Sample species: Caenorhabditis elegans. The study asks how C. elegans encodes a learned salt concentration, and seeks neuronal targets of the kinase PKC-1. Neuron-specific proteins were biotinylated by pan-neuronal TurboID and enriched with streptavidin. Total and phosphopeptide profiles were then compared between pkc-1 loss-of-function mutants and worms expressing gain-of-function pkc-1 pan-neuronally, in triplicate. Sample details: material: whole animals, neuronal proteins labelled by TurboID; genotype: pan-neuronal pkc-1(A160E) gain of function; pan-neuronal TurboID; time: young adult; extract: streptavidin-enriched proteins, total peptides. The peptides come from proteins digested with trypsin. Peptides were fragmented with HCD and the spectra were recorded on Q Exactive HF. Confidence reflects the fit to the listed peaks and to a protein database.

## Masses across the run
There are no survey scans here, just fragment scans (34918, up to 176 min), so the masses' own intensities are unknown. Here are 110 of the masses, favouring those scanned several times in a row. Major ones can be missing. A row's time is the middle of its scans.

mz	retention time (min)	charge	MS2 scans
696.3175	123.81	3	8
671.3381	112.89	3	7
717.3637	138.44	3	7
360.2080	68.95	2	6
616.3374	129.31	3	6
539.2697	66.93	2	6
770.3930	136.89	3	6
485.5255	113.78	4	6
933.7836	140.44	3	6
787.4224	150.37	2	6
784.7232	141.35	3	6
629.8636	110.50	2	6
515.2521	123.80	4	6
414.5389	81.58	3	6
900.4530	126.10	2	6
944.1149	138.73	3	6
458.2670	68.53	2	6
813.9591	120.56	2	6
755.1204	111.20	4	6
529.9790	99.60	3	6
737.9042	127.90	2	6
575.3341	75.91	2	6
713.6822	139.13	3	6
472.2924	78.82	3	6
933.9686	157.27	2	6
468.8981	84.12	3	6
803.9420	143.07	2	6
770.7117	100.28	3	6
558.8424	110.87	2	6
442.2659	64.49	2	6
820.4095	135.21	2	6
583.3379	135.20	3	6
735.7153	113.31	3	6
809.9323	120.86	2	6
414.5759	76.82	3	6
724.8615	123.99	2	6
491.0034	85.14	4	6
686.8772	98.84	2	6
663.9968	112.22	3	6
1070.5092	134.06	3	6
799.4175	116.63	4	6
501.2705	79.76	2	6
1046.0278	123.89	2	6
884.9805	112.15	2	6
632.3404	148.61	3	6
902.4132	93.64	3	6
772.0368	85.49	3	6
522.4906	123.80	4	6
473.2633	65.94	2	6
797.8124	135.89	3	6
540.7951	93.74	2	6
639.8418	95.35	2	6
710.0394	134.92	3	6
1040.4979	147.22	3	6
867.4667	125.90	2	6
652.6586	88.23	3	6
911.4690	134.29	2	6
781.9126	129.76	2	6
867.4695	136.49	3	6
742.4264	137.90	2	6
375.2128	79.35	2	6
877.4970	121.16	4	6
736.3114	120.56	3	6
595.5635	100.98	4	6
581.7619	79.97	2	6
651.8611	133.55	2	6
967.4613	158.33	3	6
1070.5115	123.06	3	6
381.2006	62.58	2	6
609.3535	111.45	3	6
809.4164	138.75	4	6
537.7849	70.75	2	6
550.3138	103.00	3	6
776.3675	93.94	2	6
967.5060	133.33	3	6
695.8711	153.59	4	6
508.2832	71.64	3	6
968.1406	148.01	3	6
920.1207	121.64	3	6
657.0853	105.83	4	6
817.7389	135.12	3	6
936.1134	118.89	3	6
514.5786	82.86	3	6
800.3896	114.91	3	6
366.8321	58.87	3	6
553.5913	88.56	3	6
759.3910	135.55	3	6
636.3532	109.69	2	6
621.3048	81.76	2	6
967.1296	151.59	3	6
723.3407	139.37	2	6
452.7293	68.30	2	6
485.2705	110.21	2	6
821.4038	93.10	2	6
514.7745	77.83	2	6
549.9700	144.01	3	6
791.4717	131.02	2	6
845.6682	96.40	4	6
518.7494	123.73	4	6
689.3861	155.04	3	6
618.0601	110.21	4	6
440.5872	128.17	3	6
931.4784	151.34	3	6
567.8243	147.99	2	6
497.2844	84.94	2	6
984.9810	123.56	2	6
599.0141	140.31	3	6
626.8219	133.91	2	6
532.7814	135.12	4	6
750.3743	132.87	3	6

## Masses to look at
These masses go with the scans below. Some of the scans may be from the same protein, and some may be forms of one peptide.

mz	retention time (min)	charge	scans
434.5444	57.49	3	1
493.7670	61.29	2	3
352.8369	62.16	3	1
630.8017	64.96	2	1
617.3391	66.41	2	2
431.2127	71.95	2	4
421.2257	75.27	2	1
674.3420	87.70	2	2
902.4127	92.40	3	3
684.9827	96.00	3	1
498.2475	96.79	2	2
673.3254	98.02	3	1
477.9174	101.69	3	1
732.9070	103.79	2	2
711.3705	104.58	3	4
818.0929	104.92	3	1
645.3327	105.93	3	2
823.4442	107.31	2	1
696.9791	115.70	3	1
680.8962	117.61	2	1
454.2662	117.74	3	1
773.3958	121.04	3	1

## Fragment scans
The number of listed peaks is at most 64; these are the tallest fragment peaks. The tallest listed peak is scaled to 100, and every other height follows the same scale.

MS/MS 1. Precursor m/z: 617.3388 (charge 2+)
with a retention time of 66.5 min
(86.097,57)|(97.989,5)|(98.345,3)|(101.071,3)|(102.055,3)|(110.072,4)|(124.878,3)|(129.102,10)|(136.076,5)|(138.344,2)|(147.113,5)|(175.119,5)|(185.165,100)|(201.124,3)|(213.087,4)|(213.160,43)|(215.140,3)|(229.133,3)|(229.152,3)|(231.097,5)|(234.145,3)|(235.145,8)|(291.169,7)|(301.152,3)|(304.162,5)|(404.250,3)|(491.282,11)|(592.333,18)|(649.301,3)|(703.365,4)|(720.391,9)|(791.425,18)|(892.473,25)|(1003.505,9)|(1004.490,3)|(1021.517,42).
Proposed peptide: LVETAQTSLGSK
Assignment confidence: very strong
Protein: T-complex protein 1 subunit epsilon (cct-5, P47209)
Peak identities: 86.097 immonium L/I; 101.071 immonium Q; 102.055 immonium E; 129.102 y(1)-H2O; 147.113 y(1); 185.165 a(2); 201.124 int. SL; 213.087 int. ET-H2O; 213.160 b(2); 231.097 int. ET; 234.145 y(2); 291.169 y(3); 301.152 int. TAQ; 404.250 y(4); 491.282 y(5); 592.333 y(6); 703.365 y(7)-NH3; 720.391 y(7); 791.425 y(8); 892.473 y(9); 1003.505 y(10)-H2O; 1004.490 y(10)-NH3; 1021.517 y(10)

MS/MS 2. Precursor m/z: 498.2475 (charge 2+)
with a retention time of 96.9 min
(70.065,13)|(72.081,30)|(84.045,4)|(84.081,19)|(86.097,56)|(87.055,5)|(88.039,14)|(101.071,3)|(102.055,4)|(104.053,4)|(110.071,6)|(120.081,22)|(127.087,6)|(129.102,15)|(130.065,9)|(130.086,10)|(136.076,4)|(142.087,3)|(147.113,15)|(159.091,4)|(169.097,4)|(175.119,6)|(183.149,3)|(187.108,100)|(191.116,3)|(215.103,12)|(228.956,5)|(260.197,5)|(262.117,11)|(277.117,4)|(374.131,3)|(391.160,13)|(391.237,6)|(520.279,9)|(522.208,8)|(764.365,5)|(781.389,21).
Proposed peptide: DVNFEMIK
Assignment confidence: very strong
Protein: T-complex protein 1 subunit epsilon (cct-5, P47209)
Peak identities: 72.081 immonium V; 84.045 immonium E-H2O; 84.081 immonium K-NH3; 86.097 immonium L/I; 87.055 immonium N; 88.039 a(1); 102.055 immonium E; 104.053 immonium M; 120.081 immonium F; 129.102 y(1)-H2O; 130.086 y(1)-NH3; 147.113 y(1); 187.108 a(2); 215.103 b(2); 260.197 y(2); 262.117 int. NF; 277.117 int. FE; 391.160 int. NFE; 391.237 y(3); 520.279 y(4); 764.365 y(6)-NH3; 781.389 y(6)

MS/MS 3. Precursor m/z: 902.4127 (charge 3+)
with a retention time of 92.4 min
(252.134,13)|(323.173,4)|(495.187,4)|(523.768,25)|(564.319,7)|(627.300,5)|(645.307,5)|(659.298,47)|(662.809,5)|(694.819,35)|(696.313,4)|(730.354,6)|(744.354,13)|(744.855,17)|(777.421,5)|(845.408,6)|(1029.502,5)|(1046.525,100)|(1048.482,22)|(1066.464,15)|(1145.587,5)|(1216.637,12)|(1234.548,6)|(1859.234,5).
Proposed peptide: unidentified

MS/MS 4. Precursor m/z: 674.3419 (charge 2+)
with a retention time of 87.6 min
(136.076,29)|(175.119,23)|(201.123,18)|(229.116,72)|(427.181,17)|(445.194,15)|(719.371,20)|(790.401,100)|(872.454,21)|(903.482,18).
Proposed peptide: IDESIASQLSER
Assignment confidence: strong
Protein: Eukaryotic translation initiation factor 3 subunit L (eif-3.L, Q95QW0)
Peak identities: 175.119 y(1); 201.123 a(2); 229.116 b(2); 427.181 b(4)-H2O; 445.194 b(4); 719.371 y(6); 790.401 y(7); 903.482 y(8)

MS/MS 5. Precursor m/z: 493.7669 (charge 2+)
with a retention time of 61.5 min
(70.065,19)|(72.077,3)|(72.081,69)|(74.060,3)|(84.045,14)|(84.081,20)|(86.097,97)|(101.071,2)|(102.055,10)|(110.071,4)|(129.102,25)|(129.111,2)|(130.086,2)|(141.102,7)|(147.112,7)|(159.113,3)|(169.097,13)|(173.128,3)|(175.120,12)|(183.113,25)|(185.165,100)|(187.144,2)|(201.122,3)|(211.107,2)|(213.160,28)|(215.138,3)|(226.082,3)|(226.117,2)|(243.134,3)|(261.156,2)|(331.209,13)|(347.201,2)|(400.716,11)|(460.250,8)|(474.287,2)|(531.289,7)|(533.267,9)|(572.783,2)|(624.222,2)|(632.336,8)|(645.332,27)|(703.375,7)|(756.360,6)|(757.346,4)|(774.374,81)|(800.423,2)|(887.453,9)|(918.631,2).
Proposed peptide: VIENAEGVR
Assignment confidence: very strong
Protein: Heat shock protein hsp-6 (hsp-6, P11141)
Peak identities: 72.081 immonium V; 84.045 immonium E-H2O; 86.097 immonium L/I; 102.055 immonium E; 175.120 y(1); 185.165 a(2); 213.160 b(2); 215.138 int. IE-CO; 243.134 int. IE; 331.209 y(3); 460.250 y(4); 531.289 y(5); 645.332 y(6); 756.360 y(7)-H2O; 757.346 y(7)-NH3; 774.374 y(7); 887.453 y(8)
Probable second peptide in the scan: VSPAVADATR/2 at m/z 493.77, with 347.201 y(3); 533.267 y(5); 632.336 y(6); 703.375 y(7); 800.423 y(8)

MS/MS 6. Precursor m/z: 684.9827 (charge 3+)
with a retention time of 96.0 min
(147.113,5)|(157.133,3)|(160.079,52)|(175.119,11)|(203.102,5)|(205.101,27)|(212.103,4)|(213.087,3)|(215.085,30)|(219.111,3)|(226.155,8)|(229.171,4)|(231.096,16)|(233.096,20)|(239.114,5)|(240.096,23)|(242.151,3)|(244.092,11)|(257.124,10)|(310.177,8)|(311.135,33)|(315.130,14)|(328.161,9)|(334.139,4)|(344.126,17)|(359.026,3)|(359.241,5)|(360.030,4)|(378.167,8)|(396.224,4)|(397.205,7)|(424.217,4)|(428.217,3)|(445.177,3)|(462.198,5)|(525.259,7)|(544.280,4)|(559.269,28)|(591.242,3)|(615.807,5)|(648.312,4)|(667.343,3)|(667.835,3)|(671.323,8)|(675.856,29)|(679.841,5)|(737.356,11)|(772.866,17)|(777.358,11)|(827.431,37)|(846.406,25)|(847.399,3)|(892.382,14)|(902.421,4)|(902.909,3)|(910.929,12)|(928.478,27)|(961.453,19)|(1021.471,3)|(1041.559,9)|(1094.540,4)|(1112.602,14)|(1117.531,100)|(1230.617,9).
Proposed peptide: MTEFADQLPKDEC[+57.0215]EALR
Assignment confidence: very strong
Protein: Heat shock protein hsp-6 (hsp-6, P11141)
Peak identities: 175.119 y(1); 203.102 int. TE-CO; 205.101 a(2); 213.087 int. TE-H2O; 215.085 b(2)-H2O; 219.111 int. FA; 226.155 int. PK; 231.096 int. TE; 233.096 b(2); 242.151 int. QL; 244.092 int. DQ; 315.130 int. ADQ; 334.139 int. FAD; 344.126 b(3)-H2O; 359.241 y(3); 378.167 int. TEF; 428.217 int. ADQL; 462.198 int. FADQ; 559.269 y(9)++; 615.807 y(10)++; 648.312 y(5); 671.323 y(11)-NH3++; 679.841 y(11)++; 737.356 y(12)++; 772.866 y(13)++; 777.358 y(6); 846.406 y(14)++; 892.382 y(7); 902.421 y(15)-NH3++; 910.929 y(15)++; 961.453 y(16)++; 1117.531 y(9); 1230.617 y(10)

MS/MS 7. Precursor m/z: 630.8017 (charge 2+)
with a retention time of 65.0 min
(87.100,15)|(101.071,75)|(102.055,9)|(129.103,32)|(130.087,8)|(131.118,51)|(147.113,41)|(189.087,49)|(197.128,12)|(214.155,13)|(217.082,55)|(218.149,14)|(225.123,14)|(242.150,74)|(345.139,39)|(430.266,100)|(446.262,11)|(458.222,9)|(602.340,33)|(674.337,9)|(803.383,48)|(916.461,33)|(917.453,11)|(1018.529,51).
Proposed peptide: SEQLEEDPSVK
Assignment confidence: very strong
Protein: Resistance to inhibitors of cholinesterase protein 3 (ric-3, Q22472)
Peak identities: 101.071 immonium Q; 102.055 immonium E; 129.103 y(1)-H2O; 130.087 y(1)-NH3; 147.113 y(1); 189.087 a(2); 214.155 int. QL-CO; 217.082 b(2); 242.150 int. QL; 345.139 b(3); 430.266 y(4); 458.222 b(4); 674.337 y(6); 803.383 y(7); 916.461 y(8)

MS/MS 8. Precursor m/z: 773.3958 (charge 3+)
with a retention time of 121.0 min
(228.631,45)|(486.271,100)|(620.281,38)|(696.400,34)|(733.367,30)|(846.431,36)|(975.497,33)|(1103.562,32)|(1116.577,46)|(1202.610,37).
Proposed peptide: RYEGNILEQVGTFDPLPNQK
Assignment confidence: strong
Protein: Small ribosomal subunit protein bS16m (mrps-16, Q10129)
Peak identities: 486.271 y(4); 620.281 b(5); 696.400 y(6); 733.367 b(6); 975.497 b(8); 1103.562 b(9); 1116.577 y(10); 1202.610 b(10)

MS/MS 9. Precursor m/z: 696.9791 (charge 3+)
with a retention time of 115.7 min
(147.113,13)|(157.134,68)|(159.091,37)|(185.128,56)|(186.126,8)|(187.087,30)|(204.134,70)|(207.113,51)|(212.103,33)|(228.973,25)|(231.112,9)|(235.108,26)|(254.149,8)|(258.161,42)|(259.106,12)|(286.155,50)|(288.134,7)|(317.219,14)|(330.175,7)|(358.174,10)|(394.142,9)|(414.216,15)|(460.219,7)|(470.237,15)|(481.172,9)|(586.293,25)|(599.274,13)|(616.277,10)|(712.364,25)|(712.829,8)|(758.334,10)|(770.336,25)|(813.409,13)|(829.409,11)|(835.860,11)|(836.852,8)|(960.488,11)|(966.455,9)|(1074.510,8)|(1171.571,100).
Proposed peptide: LASFMDVDDEHYDSFIGK
Assignment confidence: very strong
Protein: Eukaryotic translation initiation factor 3 subunit L (eif-3.L, Q95QW0)
Peak identities: 147.113 y(1); 157.134 a(2); 185.128 b(2); 204.134 y(2); 254.149 b(3)-H2O; 317.219 y(3); 394.142 int. FMD; 712.829 y(12)++; 770.336 y(13)++; 829.409 y(7); 835.860 y(14)++; 966.455 y(8)
Probable second peptide in the scan: VWQFGSNVPNFTLEGHEK/3 at m/z 697.01, with 286.155 b(2); 414.216 b(3); 470.237 y(4); 712.364 y(6); 813.409 y(7); 960.488 y(8); 1171.571 y(10)

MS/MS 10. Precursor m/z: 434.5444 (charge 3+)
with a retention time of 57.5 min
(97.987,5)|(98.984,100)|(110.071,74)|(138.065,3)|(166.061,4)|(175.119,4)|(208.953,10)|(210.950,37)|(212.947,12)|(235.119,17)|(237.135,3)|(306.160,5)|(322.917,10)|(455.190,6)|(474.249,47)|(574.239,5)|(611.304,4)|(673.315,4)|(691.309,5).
Proposed peptide: HPGGGADVHPAMR
Assignment confidence: strong
Protein: Resistance to inhibitors of cholinesterase protein 3 (ric-3, Q22472)
Peak identities: 110.071 immonium H; 175.119 y(1); 235.119 b(2); 237.135 int. VH; 306.160 y(2); 455.190 int. PGGGAD; 474.249 y(4); 574.239 b(7)-H2O; 611.304 y(5); 691.309 b(8)

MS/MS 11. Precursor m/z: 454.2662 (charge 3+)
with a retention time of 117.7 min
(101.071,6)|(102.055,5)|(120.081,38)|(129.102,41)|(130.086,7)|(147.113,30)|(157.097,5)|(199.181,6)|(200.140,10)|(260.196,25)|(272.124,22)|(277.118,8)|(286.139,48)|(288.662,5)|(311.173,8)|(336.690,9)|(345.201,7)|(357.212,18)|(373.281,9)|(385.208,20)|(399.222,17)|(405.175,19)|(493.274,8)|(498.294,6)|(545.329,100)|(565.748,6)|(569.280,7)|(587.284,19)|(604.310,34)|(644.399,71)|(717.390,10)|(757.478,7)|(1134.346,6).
Proposed peptide: AKFEQIVGDLIK
Assignment confidence: very strong
Protein: Heat shock protein hsp-6 (hsp-6, P11141)
Peak identities: 101.071 immonium Q; 102.055 immonium E; 120.081 immonium F; 129.102 y(1)-H2O; 130.086 y(1)-NH3; 147.113 y(1); 157.097 int. VG; 200.140 b(2); 260.196 y(2); 272.124 int. VGD; 277.118 int. FE; 286.139 int. GDL; 373.281 y(3); 385.208 int. IVGD; 399.222 int. GDLI; 405.175 int. FEQ; 545.329 y(5); 587.284 b(5)-NH3; 604.310 b(5); 644.399 y(6); 717.390 b(6); 757.478 y(7)

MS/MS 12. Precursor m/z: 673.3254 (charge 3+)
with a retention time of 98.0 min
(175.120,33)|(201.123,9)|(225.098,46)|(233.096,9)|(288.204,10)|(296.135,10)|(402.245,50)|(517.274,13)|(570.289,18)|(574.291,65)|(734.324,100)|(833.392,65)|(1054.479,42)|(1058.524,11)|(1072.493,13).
Proposed peptide: LTFGHC[+57.0215]SPATIVC[+57.0215]GN[+0.9840]GGIR
Assignment confidence: strong
Protein: C-type LECtin (hrg-11.2, Q19853)
Peak identities: 175.120 y(1); 288.204 y(2); 402.245 y(4); 517.274 y(5); 574.291 y(6); 734.324 y(7); 833.392 y(8); 1054.479 b(10)-H2O; 1072.493 b(10)

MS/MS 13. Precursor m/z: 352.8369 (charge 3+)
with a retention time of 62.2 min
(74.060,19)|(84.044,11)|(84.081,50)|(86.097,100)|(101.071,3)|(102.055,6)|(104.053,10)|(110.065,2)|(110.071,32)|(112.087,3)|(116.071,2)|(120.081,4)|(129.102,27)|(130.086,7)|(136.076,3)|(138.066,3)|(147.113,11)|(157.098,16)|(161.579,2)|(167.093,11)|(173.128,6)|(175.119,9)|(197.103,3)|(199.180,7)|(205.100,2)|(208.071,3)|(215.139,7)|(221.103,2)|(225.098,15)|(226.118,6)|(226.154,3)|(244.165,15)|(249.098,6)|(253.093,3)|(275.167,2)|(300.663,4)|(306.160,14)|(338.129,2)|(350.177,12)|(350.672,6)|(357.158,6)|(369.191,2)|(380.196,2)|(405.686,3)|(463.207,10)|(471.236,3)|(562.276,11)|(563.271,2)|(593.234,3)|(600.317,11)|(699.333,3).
Proposed peptide: TMSHPQMPK
Assignment confidence: very strong
Protein: T-complex protein 1 subunit epsilon (cct-5, P47209)
Peak identities: 74.060 y(1)++; 84.044 immonium Q-NH3; 84.081 immonium K-NH3; 101.071 immonium Q; 104.053 immonium M; 110.071 immonium H; 129.102 y(1)-H2O; 130.086 y(1)-NH3; 147.113 y(1); 205.100 a(2); 226.154 y(2)-H2O; 244.165 y(2); 300.663 y(5)++; 357.158 int. PQM; 369.191 y(6)++; 600.317 y(5)

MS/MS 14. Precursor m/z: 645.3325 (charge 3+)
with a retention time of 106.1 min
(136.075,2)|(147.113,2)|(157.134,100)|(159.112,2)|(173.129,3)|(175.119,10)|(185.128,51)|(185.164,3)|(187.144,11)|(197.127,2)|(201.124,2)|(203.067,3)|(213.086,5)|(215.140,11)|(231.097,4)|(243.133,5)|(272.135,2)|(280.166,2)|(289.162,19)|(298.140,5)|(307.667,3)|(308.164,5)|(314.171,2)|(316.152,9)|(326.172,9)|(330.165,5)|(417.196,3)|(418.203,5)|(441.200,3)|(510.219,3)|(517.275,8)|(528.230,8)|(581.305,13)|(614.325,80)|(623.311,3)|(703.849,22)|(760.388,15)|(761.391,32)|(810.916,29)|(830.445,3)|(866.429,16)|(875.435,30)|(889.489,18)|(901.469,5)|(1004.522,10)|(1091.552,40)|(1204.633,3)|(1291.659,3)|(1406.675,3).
Proposed peptide: ALETLDSISDKFPVENR
Assignment confidence: very strong
Protein: T-complex protein 1 subunit epsilon (cct-5, P47209)
Peak identities: 157.134 a(2); 173.129 int. SI-CO; 175.119 y(1); 185.128 b(2); 187.144 int. TL-CO; 197.127 int. PV; 201.124 int. SI; 203.067 int. DS; 213.086 int. ET-H2O; 215.140 int. TL; 231.097 int. ET; 243.133 int. LE; 272.135 y(2)-NH3; 289.162 y(2); 298.140 int. LDS-H2O; 307.667 y(5)++; 314.171 b(3); 316.152 int. LDS; 326.172 int. PVE; 330.165 int. TLD; 417.196 int. TLDS; 418.203 y(3); 517.275 y(4); 614.325 y(5); 703.849 y(12)++; 760.388 y(13)++; 761.391 y(6); 810.916 y(14)++; 866.429 y(15)-H2O++; 875.435 y(15)++; 889.489 y(7); 1004.522 y(8); 1091.552 y(9); 1204.633 y(10); 1291.659 y(11)

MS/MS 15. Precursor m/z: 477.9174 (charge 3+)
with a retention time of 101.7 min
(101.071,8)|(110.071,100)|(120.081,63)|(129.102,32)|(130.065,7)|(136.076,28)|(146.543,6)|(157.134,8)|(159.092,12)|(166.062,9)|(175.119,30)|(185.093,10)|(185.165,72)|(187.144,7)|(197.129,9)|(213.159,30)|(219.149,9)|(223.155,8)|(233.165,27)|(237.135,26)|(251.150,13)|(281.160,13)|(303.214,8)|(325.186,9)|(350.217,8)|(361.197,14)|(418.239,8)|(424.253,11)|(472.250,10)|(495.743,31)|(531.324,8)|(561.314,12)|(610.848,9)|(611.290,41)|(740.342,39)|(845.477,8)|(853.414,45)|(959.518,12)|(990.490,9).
Proposed peptide: QTIVHLESYWR
Assignment confidence: very strong
Protein: C-type LECtin (hrg-11.2, Q19853)
Peak identities: 101.071 a(1); 110.071 immonium H; 136.076 immonium Y; 159.092 immonium W; 175.119 y(1); 185.165 int. IV-CO; 213.159 int. IV; 223.155 int. HL-CO; 237.135 int. VH; 251.150 int. HL; 281.160 b(5)-H2O++; 325.186 b(3)-H2O; 350.217 int. IVH; 361.197 y(2); 424.253 b(4)-H2O; 472.250 precursor-NH3+++; 495.743 y(7)++; 561.314 b(5)-H2O; 611.290 y(4); 740.342 y(5); 853.414 y(6); 990.490 y(7)

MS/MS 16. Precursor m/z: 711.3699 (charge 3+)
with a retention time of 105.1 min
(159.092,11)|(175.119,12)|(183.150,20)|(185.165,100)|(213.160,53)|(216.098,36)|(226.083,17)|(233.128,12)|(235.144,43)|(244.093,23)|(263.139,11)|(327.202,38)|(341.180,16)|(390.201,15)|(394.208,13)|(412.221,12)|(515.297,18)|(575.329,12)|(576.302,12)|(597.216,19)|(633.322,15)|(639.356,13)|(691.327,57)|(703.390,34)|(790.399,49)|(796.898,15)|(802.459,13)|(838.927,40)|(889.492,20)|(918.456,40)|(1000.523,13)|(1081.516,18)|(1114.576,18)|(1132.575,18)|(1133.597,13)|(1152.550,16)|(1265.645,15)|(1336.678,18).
Proposed peptide: VINEPTAAALAYGLDKDAGDK
Assignment confidence: very strong
Protein: Heat shock protein hsp-6 (hsp-6, P11141)
Peak identities: 185.165 a(2); 213.160 b(2); 216.098 int. NE-CO; 226.083 int. NE-H2O; 244.093 int. NE; 327.202 b(3); 341.180 int. PTAA; 390.201 y(4); 412.221 int. PTAAA; 633.322 y(6); 790.399 y(16)++; 838.927 y(17)++; 918.456 y(9); 1081.516 y(10); 1152.550 y(11); 1265.645 y(12); 1336.678 y(13)

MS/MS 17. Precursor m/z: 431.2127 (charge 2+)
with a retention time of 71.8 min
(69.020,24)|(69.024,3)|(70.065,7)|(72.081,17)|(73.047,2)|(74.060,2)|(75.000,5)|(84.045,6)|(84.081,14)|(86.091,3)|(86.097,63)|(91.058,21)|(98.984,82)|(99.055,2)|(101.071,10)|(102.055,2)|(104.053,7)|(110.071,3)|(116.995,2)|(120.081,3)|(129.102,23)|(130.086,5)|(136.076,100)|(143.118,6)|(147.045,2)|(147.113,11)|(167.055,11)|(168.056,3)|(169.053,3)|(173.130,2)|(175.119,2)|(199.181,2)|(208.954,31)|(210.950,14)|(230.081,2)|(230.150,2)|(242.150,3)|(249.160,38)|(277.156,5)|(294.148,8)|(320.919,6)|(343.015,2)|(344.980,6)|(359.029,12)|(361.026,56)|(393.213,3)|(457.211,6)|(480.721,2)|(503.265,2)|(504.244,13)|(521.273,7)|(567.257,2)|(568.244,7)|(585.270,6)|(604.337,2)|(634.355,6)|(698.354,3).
Proposed peptide: none found

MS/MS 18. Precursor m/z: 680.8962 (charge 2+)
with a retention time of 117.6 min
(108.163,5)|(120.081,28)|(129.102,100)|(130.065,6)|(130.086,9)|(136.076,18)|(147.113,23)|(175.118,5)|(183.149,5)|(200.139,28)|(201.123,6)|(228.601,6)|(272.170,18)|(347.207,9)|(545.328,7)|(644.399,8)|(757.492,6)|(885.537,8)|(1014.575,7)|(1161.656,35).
The same neutral mass as scan 11, at another charge and at about the same time. The peaks in common include scan 11's b(2), y(1), y(5), y(6) and y(7).
Proposed peptide: AKFEQIVGDLIK
Assignment confidence: very strong
Protein: Heat shock protein hsp-6 (hsp-6, P11141)
Peak identities: 120.081 immonium F; 129.102 y(1)-H2O; 130.086 y(1)-NH3; 147.113 y(1); 200.139 b(2); 347.207 b(3); 545.328 y(5); 644.399 y(6); 757.492 y(7); 885.537 y(8); 1014.575 y(9); 1161.656 y(10)

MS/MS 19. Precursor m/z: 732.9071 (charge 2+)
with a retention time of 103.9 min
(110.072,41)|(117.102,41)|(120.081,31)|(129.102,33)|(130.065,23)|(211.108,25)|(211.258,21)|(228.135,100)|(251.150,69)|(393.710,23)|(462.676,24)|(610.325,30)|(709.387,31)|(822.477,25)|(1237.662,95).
Proposed peptide: VQSSLQIVSGFATK
Assignment confidence: strong
Protein: C-type LECtin (hrg-11.2, Q19853)
Peak identities: 120.081 immonium F; 129.102 y(1)-H2O; 211.108 b(2)-NH3; 228.135 b(2); 610.325 y(6); 709.387 y(7); 822.477 y(8); 1237.662 y(12)

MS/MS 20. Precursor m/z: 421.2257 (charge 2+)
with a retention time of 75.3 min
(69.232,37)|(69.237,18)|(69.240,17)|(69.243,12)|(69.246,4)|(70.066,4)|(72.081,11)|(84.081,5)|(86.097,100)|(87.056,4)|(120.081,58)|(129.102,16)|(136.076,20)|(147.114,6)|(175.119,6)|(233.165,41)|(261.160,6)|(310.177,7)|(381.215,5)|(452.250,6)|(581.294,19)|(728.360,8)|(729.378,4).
Proposed peptide: LFEAAYK
Assignment confidence: very strong
Protein: Heat shock protein hsp-6 (hsp-6, P11141)
Peak identities: 84.081 immonium K-NH3; 86.097 immonium L/I; 120.081 immonium F; 129.102 y(1)-H2O; 136.076 immonium Y; 147.114 y(1); 233.165 a(2); 261.160 b(2); 310.177 y(2); 381.215 y(3); 452.250 y(4); 581.294 y(5); 728.360 y(6)

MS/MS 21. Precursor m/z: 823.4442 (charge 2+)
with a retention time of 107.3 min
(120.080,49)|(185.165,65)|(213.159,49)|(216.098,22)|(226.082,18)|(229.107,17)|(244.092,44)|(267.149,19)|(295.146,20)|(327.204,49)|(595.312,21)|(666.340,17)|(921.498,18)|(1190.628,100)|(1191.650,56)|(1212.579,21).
Compared with scan 16, the neutral mass is about 486.21 Da lighter. Shared peaks include scan 16's b(2) and b(3). Moved by the same mass: scan 16's y(10) to 595.312 (y(5) here), y(11) to 666.340 (y(6) here).
Proposed peptide: VINEPTAAALAYGLDK
Assignment confidence: strong
Protein: Heat shock protein hsp-6 (hsp-6, P11141)
Peak identities: 185.165 a(2); 213.159 b(2); 216.098 int. NE-CO; 226.082 int. NE-H2O; 244.092 int. NE; 327.204 b(3); 595.312 y(5); 666.340 y(6); 921.498 y(9); 1190.628 y(12)

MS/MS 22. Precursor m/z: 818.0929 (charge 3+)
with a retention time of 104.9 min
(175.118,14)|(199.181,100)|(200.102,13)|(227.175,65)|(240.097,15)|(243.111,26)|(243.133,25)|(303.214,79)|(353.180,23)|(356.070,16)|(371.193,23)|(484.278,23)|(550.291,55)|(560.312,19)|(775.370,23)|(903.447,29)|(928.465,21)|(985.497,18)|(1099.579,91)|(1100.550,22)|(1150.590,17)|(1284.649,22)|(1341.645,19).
Proposed peptide: ILEQLESVQAGANPVDLDAADKR
Assignment confidence: strong
Protein: Resistance to inhibitors of cholinesterase protein 3 (ric-3, Q22472)
Peak identities: 175.118 y(1); 199.181 a(2); 200.102 int. QA; 227.175 b(2); 243.111 int. GAN; 243.133 int. LE; 303.214 y(2); 353.180 int. LEQ-H2O; 371.193 int. LEQ; 484.278 b(4); 550.291 y(10)++; 560.312 y(5); 903.447 y(8); 928.465 y(18)++; 985.497 y(9)-NH3; 1099.579 y(10); 1150.590 b(11)-H2O; 1284.649 y(12)

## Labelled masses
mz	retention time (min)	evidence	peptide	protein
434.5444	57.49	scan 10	HPGGGADVHPAMR	ric-3
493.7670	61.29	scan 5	VIENAEGVR	hsp-6
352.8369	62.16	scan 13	TMSHPQMPK	cct-5
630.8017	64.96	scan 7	SEQLEEDPSVK	ric-3
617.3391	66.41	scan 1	LVETAQTSLGSK	cct-5
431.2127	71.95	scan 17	not assigned	-
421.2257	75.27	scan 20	LFEAAYK	hsp-6
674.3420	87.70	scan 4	IDESIASQLSER	eif-3.L
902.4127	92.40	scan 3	not assigned	-
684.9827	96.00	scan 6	MTEFADQLPKDEC[+57.0215]EALR	hsp-6
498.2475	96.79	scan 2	DVNFEMIK	cct-5
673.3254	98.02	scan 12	LTFGHC[+57.0215]SPATIVC[+57.0215]GN[+0.9840]GGIR	hrg-11.2
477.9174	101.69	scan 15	QTIVHLESYWR	hrg-11.2
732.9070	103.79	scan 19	VQSSLQIVSGFATK	hrg-11.2
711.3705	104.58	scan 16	VINEPTAAALAYGLDKDAGDK	hsp-6
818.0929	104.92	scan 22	ILEQLESVQAGANPVDLDAADKR	ric-3
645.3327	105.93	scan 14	ALETLDSISDKFPVENR	cct-5
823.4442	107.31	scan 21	VINEPTAAALAYGLDK	hsp-6
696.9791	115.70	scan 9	LASFMDVDDEHYDSFIGK	eif-3.L
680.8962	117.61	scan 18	AKFEQIVGDLIK	hsp-6
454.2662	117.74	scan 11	AKFEQIVGDLIK	hsp-6
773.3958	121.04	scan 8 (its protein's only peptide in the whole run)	RYEGNILEQVGTFDPLPNQK	mrps-16 (rests on one peptide)

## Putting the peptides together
- Scans 1, 2, 13 and 14: 4 peptides of T-complex protein 1 subunit epsilon (cct-5, P47209). These scans cover residues 145-161, 164-175, 202-209 and 232-240 of its 542 residues.
- Scans 4 and 9: 2 peptides of Eukaryotic translation initiation factor 3 subunit L (eif-3.L, Q95QW0). These scans cover residues 354-365 and 445-462 of its 537 residues.
- Scans 5, 6, 11, 16, 18, 20 and 21: 6 peptides of Heat shock protein hsp-6 (hsp-6, P11141). These scans cover residues 55-63, 197-217, 328-339, 575-591 and 626-632 of its 657 residues.
- Scans 7, 10 and 22: 3 peptides of Resistance to inhibitors of cholinesterase protein 3 (ric-3, Q22472). These scans cover residues 98-110 and 203-236 of its 378 residues.
- Scans 12, 15 and 19: 3 peptides of C-type LECtin (hrg-11.2, Q19853). These scans cover residues 538-548, 1358-1371 and 1469-1487 of its 2229 residues.